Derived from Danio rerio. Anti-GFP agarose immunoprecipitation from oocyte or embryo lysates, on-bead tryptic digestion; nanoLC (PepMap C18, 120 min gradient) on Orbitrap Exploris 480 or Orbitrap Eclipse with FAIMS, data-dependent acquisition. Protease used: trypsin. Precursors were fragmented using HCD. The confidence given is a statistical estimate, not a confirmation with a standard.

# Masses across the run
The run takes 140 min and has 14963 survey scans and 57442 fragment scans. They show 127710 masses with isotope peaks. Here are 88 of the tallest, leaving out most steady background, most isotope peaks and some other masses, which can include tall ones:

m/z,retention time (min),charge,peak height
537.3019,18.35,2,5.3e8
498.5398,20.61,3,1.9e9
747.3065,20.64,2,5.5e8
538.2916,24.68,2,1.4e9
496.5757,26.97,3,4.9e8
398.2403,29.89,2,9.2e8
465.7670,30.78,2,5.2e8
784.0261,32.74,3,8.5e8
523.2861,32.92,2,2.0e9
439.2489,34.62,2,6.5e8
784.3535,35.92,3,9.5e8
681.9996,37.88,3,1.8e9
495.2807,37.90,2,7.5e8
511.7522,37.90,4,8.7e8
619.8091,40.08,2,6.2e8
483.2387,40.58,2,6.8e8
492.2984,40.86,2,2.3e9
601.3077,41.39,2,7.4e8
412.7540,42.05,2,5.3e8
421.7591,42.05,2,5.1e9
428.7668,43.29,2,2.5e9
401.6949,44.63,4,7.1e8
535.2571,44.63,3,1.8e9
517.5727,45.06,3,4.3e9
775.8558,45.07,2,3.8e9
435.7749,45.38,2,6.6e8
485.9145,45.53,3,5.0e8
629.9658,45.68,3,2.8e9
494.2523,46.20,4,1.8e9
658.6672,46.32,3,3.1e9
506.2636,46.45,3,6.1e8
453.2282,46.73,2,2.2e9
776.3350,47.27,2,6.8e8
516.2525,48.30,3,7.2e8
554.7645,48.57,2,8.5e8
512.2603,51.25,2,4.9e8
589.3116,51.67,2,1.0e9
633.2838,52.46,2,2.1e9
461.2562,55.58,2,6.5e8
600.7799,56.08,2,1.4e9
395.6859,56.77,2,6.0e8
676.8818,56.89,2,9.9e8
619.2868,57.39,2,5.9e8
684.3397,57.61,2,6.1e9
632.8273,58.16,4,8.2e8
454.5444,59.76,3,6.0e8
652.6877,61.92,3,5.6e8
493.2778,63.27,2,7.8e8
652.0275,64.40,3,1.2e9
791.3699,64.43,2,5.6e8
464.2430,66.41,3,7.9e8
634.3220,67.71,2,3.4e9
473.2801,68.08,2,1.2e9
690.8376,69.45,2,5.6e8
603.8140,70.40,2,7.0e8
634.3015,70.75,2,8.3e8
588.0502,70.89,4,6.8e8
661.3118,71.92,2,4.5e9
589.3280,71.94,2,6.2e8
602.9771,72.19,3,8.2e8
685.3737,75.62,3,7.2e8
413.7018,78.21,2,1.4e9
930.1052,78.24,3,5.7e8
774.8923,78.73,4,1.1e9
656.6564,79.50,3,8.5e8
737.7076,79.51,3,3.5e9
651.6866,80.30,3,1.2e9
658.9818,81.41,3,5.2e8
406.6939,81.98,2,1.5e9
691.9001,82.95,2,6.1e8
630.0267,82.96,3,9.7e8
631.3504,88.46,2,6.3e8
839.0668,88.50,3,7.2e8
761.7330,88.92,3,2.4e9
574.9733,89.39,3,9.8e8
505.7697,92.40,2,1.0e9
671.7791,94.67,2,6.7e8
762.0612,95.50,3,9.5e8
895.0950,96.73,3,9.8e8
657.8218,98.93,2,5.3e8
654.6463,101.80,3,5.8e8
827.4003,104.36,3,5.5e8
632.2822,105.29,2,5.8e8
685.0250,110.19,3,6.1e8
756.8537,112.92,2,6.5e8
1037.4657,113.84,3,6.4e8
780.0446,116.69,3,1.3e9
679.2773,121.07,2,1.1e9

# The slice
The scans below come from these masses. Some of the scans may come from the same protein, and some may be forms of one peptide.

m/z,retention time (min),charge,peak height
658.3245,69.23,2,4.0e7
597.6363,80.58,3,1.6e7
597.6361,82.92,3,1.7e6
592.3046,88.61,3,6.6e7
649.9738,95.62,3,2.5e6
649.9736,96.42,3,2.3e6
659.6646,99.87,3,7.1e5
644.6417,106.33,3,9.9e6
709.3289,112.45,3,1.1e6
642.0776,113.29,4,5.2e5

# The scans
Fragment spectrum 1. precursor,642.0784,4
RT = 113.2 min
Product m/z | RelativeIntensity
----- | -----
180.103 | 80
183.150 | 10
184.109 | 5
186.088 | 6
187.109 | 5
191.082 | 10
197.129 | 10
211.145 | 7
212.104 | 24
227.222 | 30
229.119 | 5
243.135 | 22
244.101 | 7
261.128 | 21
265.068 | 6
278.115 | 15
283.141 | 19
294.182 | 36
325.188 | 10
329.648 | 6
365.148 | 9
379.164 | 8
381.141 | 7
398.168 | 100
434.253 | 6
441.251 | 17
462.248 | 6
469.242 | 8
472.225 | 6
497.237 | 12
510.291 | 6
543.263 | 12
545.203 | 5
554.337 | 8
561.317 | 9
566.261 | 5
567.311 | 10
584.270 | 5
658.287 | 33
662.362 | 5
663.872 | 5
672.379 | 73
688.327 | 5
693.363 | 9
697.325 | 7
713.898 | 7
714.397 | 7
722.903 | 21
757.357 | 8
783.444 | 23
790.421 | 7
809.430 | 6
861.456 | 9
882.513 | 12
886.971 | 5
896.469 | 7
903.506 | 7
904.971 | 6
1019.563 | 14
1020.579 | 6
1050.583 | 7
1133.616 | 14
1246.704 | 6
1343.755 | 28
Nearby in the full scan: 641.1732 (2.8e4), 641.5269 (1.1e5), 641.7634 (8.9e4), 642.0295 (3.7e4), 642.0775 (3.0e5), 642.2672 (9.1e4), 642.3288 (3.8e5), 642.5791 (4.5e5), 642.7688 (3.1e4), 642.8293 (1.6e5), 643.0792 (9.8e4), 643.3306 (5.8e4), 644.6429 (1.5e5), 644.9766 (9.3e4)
Labelled peaks: no assignments
Candidate peptides: no peptide assigned

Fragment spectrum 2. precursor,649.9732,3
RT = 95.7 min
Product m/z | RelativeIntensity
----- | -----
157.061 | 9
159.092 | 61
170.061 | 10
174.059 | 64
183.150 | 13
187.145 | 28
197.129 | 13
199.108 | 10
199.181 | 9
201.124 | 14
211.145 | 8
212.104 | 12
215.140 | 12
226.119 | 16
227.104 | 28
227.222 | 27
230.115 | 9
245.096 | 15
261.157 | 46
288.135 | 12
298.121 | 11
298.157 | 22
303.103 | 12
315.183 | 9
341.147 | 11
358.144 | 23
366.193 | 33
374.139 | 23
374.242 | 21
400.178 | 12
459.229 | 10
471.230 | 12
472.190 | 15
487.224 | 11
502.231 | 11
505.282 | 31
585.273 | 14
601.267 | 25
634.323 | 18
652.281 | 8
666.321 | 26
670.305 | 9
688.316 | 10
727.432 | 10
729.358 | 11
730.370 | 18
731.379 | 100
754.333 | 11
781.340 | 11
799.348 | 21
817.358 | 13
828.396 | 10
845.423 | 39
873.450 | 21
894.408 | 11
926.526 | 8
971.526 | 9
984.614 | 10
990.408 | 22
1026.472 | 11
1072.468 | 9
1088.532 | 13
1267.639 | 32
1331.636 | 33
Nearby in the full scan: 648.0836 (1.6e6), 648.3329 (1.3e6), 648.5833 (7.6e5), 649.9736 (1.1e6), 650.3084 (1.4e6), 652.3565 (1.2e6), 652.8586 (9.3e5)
Labelled peaks: 261.16 y2, 374.24 y3, 505.28 y4, 634.32 y5, 731.38 y6, 366.19 y6++, 845.42 y7, 1331.64 y11, 666.32 y11++, 730.37 y12++, 174.06 b1, 303.10 b2, 990.41 b7, 828.40 y7-NH3, 1267.64 y11-CH4SO, 199.11 internal-PE-CO, 212.10 internal-NP, 227.10 internal-PE, 245.10 internal-PM[Oxidation], 315.18 internal-WK, 341.15 internal-NPE, 358.14 internal-PEM, 374.14 internal-PM[Oxidation]E, 471.23 internal-PEML, 472.19 internal-NPEM, 487.22 internal-PM[Oxidation]EI, 502.23 internal-KPM[Oxidation]E, 585.27 internal-PEMLN, 601.27 internal-PM[Oxidation]EIN, 159.09 imm. W
Candidate peptides:
- [Acetyl]-MEWKPM[Oxidation]EINPEMLNK | 0.99

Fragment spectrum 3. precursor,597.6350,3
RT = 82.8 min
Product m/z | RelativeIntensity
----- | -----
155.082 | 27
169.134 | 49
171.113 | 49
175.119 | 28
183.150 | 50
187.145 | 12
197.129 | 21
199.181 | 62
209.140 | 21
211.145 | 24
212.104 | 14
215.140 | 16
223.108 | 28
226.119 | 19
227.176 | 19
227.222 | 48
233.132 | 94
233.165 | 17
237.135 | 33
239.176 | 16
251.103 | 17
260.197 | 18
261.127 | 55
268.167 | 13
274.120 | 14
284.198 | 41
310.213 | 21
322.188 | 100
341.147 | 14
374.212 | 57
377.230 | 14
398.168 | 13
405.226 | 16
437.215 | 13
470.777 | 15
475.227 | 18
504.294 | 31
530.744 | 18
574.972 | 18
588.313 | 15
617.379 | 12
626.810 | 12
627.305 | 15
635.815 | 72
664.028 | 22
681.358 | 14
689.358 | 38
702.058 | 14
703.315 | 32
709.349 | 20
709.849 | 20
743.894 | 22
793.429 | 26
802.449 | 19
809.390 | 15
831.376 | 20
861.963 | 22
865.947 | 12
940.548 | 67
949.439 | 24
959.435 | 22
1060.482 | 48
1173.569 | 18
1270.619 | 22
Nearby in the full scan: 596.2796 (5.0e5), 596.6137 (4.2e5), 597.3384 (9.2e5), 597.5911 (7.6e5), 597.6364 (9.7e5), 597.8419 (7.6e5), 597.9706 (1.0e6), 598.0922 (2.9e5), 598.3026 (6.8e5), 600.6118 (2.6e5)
Labelled peaks: 175.12 y1, 322.19 y2, 437.22 y3, 703.32 y5, 831.38 y6, 959.44 y7, 1060.48 y8, 530.74 y8++, 1173.57 y9, 1270.62 y10, 635.82 y10++, 709.35 y11++, 261.13 b2, 374.21 b3, 626.81 y10-H2O++, 627.31 y10-NH3++, 197.13 b2-CH4SO, 310.21 b3-CH4SO, 233.13 a2, 709.85 y11++ iso1
Candidate peptides:
- M[Oxidation]LLFPLTQQHEDFR | 0.99

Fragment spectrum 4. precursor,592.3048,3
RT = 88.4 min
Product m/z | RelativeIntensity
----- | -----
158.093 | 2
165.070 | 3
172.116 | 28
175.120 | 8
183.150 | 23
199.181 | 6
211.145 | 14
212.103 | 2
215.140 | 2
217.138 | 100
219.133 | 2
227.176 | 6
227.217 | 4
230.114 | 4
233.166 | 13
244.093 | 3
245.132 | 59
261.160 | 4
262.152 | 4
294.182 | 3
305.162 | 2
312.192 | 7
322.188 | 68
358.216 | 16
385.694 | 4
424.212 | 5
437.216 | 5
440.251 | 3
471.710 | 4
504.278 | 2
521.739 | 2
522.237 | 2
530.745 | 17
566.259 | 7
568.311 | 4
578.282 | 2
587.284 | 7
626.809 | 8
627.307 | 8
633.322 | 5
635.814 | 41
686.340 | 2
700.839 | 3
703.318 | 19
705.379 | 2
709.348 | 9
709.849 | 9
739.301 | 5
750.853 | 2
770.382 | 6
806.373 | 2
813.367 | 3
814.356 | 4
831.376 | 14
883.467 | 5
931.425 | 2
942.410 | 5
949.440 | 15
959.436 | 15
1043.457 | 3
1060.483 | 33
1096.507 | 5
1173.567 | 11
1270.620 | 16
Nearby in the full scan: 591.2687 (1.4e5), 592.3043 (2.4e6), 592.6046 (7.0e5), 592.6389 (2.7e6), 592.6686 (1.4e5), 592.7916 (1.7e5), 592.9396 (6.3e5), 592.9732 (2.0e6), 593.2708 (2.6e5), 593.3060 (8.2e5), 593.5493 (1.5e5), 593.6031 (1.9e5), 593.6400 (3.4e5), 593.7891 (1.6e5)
Compared with scan 3, this peptide measures about 15.99 Da lighter. The peaks in common include scan 3's y6, y7, y8, y8++, y9, y10, y10++ and y11++. Shifted by that mass: that scan's b2 to 245.13, b3 to 358.22.
Labelled peaks: 175.12 y1, 322.19 y2, 437.22 y3, 566.26 y4, 703.32 y5, 831.38 y6, 959.44 y7, 1060.48 y8, 530.75 y8++, 1173.57 y9, 587.28 y9++, 1270.62 y10, 635.81 y10++, 709.35 y11++, 245.13 b2, 358.22 b3, 158.09 y1-NH3, 305.16 y2-NH3, 813.37 y6-H2O, 814.36 y6-NH3, 942.41 y7-NH3, 471.71 y7-NH3++, 1043.46 y8-NH3, 521.74 y8-H2O++, 522.24 y8-NH3++, 578.28 y9-H2O++, 626.81 y10-H2O++, 627.31 y10-NH3++, 700.84 y11-NH3++, 217.14 a2, 183.15 internal-PL-CO, 199.18 internal-LL-CO, 211.15 internal-PL, 212.10 internal-TQ-H2O, 215.14 internal-LT, 227.18 internal-LL, 230.11 internal-TQ, 233.17 internal-LF-CO, 261.16 internal-LF, 294.18 internal-PLT-H2O, 312.19 internal-PLT, 440.25 internal-PLTQ, 568.31 internal-PLTQQ, 709.85 y11++ iso1
Candidate peptides:
- MLLFPLTQQHEDFR | 0.99
Further peaks fit a co-eluting peptide: M[Oxidation]QEMEEVLHELESR, 3+, precursor 592.60. Ions: 262.15 y2, 504.28 y4, 633.32 y5, 770.38 y6, 883.47 y7

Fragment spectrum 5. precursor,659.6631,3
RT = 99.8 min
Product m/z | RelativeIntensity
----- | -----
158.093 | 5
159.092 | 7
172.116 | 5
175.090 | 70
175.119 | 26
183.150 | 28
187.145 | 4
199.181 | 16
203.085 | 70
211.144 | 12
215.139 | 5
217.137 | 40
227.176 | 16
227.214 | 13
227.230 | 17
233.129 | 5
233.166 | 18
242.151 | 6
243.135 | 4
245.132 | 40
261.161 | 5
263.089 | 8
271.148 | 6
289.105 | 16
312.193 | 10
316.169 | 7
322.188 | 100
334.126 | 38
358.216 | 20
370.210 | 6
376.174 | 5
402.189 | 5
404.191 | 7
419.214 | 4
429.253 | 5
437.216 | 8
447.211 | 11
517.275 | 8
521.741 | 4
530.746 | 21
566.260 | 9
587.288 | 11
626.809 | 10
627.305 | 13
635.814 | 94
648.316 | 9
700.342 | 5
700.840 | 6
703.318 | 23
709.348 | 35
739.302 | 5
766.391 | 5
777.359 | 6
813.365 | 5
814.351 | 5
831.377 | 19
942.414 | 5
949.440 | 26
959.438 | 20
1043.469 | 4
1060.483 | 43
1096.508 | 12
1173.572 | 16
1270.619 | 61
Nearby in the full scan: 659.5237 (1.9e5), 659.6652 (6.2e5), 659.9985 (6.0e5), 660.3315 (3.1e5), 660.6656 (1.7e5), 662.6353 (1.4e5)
Against scan 4, this peptide measures about 202.07 Da heavier. Recurring here: scan 4's y7, y8, y8++, y9, y9++, y10, y10++ and y11++. Moved by the same mass: scan 4's b2 to 447.21 (b4 here).
Labelled peaks: 175.12 y1, 322.19 y2, 437.22 y3, 566.26 y4, 703.32 y5, 831.38 y6, 959.44 y7, 1060.48 y8, 530.75 y8++, 1173.57 y9, 587.29 y9++, 1270.62 y10, 635.81 y10++, 709.35 y11++, 203.09 b2, 334.13 b3, 447.21 b4, 158.09 y1-NH3, 813.37 y6-H2O, 814.35 y6-NH3, 942.41 y7-NH3, 521.74 y8-H2O++, 626.81 y10-H2O++, 627.31 y10-NH3++, 700.34 y11-H2O++, 700.84 y11-NH3++, 175.09 a2, 419.21 a4, 183.15 internal-PL-CO, 187.15 internal-LT-CO, 199.18 internal-LL-CO, 211.14 internal-PL, 215.14 internal-LT, 217.14 internal-ML-CO, 227.18 internal-LL, 233.17 internal-LF-CO, 245.13 internal-ML, 261.16 internal-LF, 263.09 internal-MM, 312.19 internal-PLT, 358.22 internal-MLL, 376.17 internal-MML
Candidate peptides:
- AMMLLFPLTQQHEDFR | 0.99

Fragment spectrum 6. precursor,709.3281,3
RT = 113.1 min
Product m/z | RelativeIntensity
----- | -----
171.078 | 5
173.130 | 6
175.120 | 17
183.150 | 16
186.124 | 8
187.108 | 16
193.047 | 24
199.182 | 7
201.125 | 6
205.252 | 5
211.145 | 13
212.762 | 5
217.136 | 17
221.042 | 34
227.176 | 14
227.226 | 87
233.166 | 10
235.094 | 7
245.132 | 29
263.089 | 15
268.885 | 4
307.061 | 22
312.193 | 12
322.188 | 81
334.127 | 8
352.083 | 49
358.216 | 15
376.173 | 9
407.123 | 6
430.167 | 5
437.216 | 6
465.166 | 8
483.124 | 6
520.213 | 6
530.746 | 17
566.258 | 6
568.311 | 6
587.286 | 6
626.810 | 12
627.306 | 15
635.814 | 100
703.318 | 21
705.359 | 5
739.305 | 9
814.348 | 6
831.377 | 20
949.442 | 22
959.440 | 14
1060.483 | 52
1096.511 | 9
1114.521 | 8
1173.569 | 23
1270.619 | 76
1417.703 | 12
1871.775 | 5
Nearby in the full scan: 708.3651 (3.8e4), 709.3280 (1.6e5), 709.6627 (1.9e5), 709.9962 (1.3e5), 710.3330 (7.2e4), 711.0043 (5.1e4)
Relative to scan 5, this peptide measures about 148.99 Da heavier. Shared peaks include that scan's y6, y7, y8, y8++, y9, y9++, y10 and y10++. Shifted by that mass: that scan's b2 to 352.08 (b3 here), b3 to 483.12 (b4 here).
Labelled peaks: 175.12 y1, 322.19 y2, 437.22 y3, 566.26 y4, 703.32 y5, 831.38 y6, 959.44 y7, 1060.48 y8, 530.75 y8++, 1173.57 y9, 587.29 y9++, 1270.62 y10, 635.81 y10++, 1417.70 y11, 221.04 b2, 352.08 b3, 483.12 b4, 814.35 y6-NH3, 626.81 y10-H2O++, 627.31 y10-NH3++, 193.05 a2, 183.15 internal-PL-CO, 199.18 internal-LL-CO, 211.15 internal-PL, 217.14 internal-ML-CO, 227.18 internal-LL, 235.09 internal-MM-CO, 245.13 internal-ML, 263.09 internal-MM, 312.19 internal-PLT, 334.13 internal-AMM, 358.22 internal-MLL, 376.17 internal-MML, 568.31 internal-PLTQQ
Candidate peptides:
- C[+45.9877]AMMLLFPLTQQHEDFR | 0.90

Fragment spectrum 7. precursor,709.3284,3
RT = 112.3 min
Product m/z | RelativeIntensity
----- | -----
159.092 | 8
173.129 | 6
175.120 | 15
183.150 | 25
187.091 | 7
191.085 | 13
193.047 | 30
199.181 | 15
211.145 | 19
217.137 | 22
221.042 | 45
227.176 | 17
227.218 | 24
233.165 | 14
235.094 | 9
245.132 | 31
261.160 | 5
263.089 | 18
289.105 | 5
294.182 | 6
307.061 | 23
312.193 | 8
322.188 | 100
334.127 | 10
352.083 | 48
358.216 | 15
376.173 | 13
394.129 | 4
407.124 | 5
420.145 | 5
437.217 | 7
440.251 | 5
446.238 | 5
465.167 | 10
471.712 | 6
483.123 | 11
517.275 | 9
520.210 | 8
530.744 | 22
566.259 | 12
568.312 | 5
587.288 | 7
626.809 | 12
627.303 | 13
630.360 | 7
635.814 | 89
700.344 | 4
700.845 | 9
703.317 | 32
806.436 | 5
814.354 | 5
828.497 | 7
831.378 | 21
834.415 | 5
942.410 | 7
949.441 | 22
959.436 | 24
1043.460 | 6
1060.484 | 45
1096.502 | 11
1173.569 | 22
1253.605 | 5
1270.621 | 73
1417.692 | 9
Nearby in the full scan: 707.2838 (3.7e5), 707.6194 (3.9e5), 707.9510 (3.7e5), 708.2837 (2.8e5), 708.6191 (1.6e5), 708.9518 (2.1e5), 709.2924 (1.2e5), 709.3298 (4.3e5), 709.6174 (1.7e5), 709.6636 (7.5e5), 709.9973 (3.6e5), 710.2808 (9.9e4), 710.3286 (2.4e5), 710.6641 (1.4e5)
Same precursor as scan 6. Shared peaks include scan 6's y7, y8, y8++, y9, y9++, y10, y10++ and y11.
Labelled peaks: 175.12 y1, 322.19 y2, 437.22 y3, 566.26 y4, 703.32 y5, 831.38 y6, 959.44 y7, 1060.48 y8, 530.74 y8++, 1173.57 y9, 587.29 y9++, 1270.62 y10, 635.81 y10++, 1417.69 y11, 221.04 b2, 352.08 b3, 483.12 b4, 814.35 y6-NH3, 942.41 y7-NH3, 471.71 y7-NH3++, 1043.46 y8-NH3, 1253.61 y10-NH3, 626.81 y10-H2O++, 627.30 y10-NH3++, 700.34 y11-H2O++, 193.05 a2, 183.15 internal-PL-CO, 199.18 internal-LL-CO, 211.15 internal-PL, 217.14 internal-ML-CO, 227.18 internal-LL, 233.17 internal-LF-CO, 235.09 internal-MM-CO, 245.13 internal-ML, 261.16 internal-LF, 263.09 internal-MM, 294.18 internal-PLT-H2O, 312.19 internal-PLT, 334.13 internal-AMM, 358.22 internal-MLL, 376.17 internal-MML, 440.25 internal-PLTQ, 568.31 internal-PLTQQ
Candidate peptides:
- C[+45.9877]AMMLLFPLTQQHEDFR | 0.90

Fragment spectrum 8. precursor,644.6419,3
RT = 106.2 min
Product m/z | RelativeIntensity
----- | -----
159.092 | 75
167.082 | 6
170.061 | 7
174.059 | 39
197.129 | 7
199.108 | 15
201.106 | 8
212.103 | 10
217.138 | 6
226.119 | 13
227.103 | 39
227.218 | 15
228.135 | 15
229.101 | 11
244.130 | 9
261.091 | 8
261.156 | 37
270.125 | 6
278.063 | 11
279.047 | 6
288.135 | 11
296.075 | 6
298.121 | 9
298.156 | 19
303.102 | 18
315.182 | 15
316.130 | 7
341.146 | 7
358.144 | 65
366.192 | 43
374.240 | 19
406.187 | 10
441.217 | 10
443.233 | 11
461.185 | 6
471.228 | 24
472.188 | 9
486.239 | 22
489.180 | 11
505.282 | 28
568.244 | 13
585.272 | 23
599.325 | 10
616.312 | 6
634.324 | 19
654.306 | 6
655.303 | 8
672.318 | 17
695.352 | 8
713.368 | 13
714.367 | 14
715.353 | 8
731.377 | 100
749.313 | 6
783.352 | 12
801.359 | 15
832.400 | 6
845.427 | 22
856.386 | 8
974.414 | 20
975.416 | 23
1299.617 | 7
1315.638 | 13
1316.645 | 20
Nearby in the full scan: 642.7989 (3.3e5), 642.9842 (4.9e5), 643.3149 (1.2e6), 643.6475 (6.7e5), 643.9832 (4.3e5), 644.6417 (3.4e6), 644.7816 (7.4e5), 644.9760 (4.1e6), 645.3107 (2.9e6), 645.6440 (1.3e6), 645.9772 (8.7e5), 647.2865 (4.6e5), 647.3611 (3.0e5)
Relative to scan 2, this peptide measures about 15.99 Da lighter. Recurring here: scan 2's b2, y2, y3, y4, y5, y6, y6++ and y7. Shifted by that mass: scan 2's b7 to 974.41, y11 to 1315.64.
Labelled peaks: 261.16 y2, 374.24 y3, 505.28 y4, 634.32 y5, 731.38 y6, 366.19 y6++, 845.43 y7, 1315.64 y11, 174.06 b1, 303.10 b2, 489.18 b3, 974.41 b7, 244.13 y2-NH3, 616.31 y5-H2O, 713.37 y6-H2O, 461.19 a3, 199.11 internal-PE-CO, 201.11 internal-PM-CO, 212.10 internal-NP, 227.10 internal-PE, 228.14 internal-IN, 229.10 internal-PM, 261.09 internal-ME, 288.14 internal-EW-CO, 298.12 internal-EW-H2O, 315.18 internal-WK, 316.13 internal-EW, 341.15 internal-NPE, 358.14 internal-PME, 471.23 internal-PMEI, 472.19 internal-NPEM, 486.24 internal-KPME, 585.27 internal-PMEIN, 159.09 imm. W, 975.42 b7 iso1, 1316.65 y11 iso1
Candidate peptides:
- [Acetyl]-MEWKPMEINPEMLNK | 0.99

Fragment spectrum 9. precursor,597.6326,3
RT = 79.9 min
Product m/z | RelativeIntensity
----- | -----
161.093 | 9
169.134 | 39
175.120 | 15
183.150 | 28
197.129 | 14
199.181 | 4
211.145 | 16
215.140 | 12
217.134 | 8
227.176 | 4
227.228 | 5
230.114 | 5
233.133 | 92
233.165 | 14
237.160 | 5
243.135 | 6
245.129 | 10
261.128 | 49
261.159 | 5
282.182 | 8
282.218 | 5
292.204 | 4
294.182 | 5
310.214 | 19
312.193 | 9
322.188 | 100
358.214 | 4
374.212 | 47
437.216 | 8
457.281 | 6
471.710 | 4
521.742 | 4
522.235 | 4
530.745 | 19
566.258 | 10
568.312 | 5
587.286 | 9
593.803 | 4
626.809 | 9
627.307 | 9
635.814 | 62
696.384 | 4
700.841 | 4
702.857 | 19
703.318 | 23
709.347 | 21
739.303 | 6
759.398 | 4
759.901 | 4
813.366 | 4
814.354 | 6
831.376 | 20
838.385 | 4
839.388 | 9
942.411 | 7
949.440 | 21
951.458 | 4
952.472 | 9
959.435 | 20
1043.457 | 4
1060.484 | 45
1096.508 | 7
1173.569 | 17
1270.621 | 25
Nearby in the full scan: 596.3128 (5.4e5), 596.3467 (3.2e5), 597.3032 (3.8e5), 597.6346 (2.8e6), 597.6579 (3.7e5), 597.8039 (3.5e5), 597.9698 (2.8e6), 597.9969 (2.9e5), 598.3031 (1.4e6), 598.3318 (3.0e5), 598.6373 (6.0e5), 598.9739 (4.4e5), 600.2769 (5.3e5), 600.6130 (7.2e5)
The same precursor as scan 3, but 3 min earlier. Shared peaks include scan 3's y6, y7, y8, y8++, y9, y10, y10++ and y11++.
Labelled peaks: 175.12 y1, 322.19 y2, 437.22 y3, 566.26 y4, 703.32 y5, 831.38 y6, 959.44 y7, 1060.48 y8, 530.75 y8++, 1173.57 y9, 587.29 y9++, 1270.62 y10, 635.81 y10++, 709.35 y11++, 261.13 b2, 374.21 b3, 813.37 y6-H2O, 814.35 y6-NH3, 942.41 y7-NH3, 471.71 y7-NH3++, 1043.46 y8-NH3, 521.74 y8-H2O++, 522.24 y8-NH3++, 626.81 y10-H2O++, 627.31 y10-NH3++, 700.84 y11-NH3++, 197.13 b2-CH4SO, 310.21 b3-CH4SO, 457.28 b4-CH4SO, 233.13 a2, 183.15 internal-PL-CO, 199.18 internal-LL-CO, 211.15 internal-PL, 215.14 internal-LT, 217.13 internal-FP-CO, 227.18 internal-LL, 230.11 internal-TQ, 233.17 internal-LF-CO, 245.13 internal-FP, 261.16 internal-LF, 294.18 internal-PLT-H2O, 312.19 internal-PLT, 358.21 internal-LFP, 568.31 internal-PLTQQ
Candidate peptides:
- M[Oxidation]LLFPLTQQHEDFR | 0.90

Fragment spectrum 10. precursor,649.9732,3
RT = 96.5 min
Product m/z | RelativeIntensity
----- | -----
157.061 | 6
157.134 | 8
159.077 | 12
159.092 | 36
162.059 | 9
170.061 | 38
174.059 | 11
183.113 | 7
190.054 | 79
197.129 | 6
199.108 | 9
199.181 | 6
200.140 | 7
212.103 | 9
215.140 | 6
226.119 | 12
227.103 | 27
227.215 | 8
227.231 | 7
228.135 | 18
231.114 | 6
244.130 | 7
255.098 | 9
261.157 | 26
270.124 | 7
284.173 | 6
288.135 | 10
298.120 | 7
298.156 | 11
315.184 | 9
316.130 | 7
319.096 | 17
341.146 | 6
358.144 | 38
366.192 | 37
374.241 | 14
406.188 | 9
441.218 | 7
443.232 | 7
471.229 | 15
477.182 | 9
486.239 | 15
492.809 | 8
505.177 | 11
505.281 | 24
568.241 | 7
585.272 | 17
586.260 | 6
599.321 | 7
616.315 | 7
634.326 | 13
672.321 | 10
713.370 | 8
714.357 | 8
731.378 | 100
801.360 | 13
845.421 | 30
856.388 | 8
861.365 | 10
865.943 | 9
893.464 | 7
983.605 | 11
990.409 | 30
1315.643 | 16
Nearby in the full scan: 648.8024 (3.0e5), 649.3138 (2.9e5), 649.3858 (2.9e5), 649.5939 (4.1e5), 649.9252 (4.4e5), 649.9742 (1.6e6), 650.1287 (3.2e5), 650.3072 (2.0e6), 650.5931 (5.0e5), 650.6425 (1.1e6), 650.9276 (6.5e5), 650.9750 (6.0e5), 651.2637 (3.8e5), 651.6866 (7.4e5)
Same precursor as scan 2. A modification may sit on another residue here, which would move the fragments between the two sites. Recurring here: scan 2's b7, y2, y3, y4, y5, y6, y6++ and y7.
Labelled peaks: 261.16 y2, 374.24 y3, 505.28 y4, 634.33 y5, 731.38 y6, 366.19 y6++, 845.42 y7, 1315.64 y11, 190.05 b1, 319.10 b2, 505.18 b3, 861.37 b6, 990.41 b7, 244.13 y2-NH3, 616.32 y5-H2O, 713.37 y6-H2O, 714.36 y6-NH3, 255.10 b2-CH4SO, 162.06 a1, 477.18 a3, 199.11 internal-PE-CO, 200.14 internal-IN-CO, 212.10 internal-NP, 227.10 internal-PE, 228.14 internal-IN, 288.14 internal-EW-CO, 298.12 internal-EW-H2O, 315.18 internal-WK, 316.13 internal-EW, 341.15 internal-NPE, 358.14 internal-PME, 471.23 internal-PMEI, 486.24 internal-KPME, 585.27 internal-PMEIN, 159.09 imm. W
Candidate peptides:
- [Acetyl]-M[Oxidation]EWKPMEINPEMLNK | 0.99

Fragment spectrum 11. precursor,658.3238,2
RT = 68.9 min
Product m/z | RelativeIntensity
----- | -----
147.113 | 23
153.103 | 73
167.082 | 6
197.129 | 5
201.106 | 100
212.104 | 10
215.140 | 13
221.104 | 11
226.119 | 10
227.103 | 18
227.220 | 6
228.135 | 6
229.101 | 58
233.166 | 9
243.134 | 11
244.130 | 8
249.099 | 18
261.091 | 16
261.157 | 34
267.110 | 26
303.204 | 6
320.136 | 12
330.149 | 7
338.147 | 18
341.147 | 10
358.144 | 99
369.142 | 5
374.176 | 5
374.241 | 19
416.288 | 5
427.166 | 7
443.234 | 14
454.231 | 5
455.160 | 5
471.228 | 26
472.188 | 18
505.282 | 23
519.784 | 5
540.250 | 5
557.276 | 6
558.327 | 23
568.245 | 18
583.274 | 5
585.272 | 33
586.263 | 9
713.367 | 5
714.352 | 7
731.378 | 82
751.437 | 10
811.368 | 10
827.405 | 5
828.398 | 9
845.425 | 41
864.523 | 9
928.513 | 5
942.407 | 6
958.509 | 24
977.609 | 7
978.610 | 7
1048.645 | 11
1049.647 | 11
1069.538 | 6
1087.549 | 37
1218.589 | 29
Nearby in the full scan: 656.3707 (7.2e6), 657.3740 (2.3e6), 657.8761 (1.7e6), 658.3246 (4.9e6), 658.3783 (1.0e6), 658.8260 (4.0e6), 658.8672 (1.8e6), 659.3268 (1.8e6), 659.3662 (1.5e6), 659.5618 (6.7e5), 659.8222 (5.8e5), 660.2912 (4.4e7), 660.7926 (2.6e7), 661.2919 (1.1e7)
Against scan 8, the neutral mass is about 616.27 Da lighter. The peaks in common include scan 8's y2, y3, y4, y6 and y7. Shifted by that mass: scan 8's b7 to 358.14 (b3 here).
Labelled peaks: 147.11 y1, 261.16 y2, 374.24 y3, 505.28 y4, 731.38 y6, 845.43 y7, 958.51 y8, 1087.55 y9, 1218.59 y10, 229.10 b2, 358.14 b3, 471.23 b4, 585.27 b5, 811.37 b7, 942.41 b8, 244.13 y2-NH3, 713.37 y6-H2O, 714.35 y6-NH3, 827.41 y7-H2O, 828.40 y7-NH3, 1069.54 y9-H2O, 568.25 b5-NH3, 201.11 a2, 330.15 a3, 443.23 a4, 557.28 a5, 212.10 internal-NP, 215.14 internal-EI-CO, 227.10 internal-PE, 228.14 internal-IN, 243.13 internal-EI, 261.09 internal-ME, 341.15 internal-NPE, 374.18 internal-MEI, 454.23 internal-EINP, 472.19 internal-NPEM
Candidate peptides:
- PMEINPEMLNK | 0.99

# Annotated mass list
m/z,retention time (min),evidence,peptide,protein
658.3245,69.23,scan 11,PMEINPEMLNK,uchl1
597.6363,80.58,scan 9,M[Oxidation]LLFPLTQQHEDFR,uchl1
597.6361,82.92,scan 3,M[Oxidation]LLFPLTQQHEDFR,uchl1
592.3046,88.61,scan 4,MLLFPLTQQHEDFR,uchl1
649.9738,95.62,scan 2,[Acetyl]-MEWKPM[Oxidation]EINPEMLNK,uchl1
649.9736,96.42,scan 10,[Acetyl]-M[Oxidation]EWKPMEINPEMLNK,uchl1
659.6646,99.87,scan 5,AMMLLFPLTQQHEDFR,uchl1
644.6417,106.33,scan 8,[Acetyl]-MEWKPMEINPEMLNK,uchl1
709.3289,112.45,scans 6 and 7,C[+45.9877]AMMLLFPLTQQHEDFR,uchl1
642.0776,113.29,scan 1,unlabelled,-

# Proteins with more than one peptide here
- Scans 2, 3, 4, 5, 6, 7, 8, 9, 10 and 11: 5 peptides of Ubiquitin carboxyl-terminal hydrolase (uchl1, Q7ZTI4). These scans cover residues 1-15 and 47-63 of its 218 residues.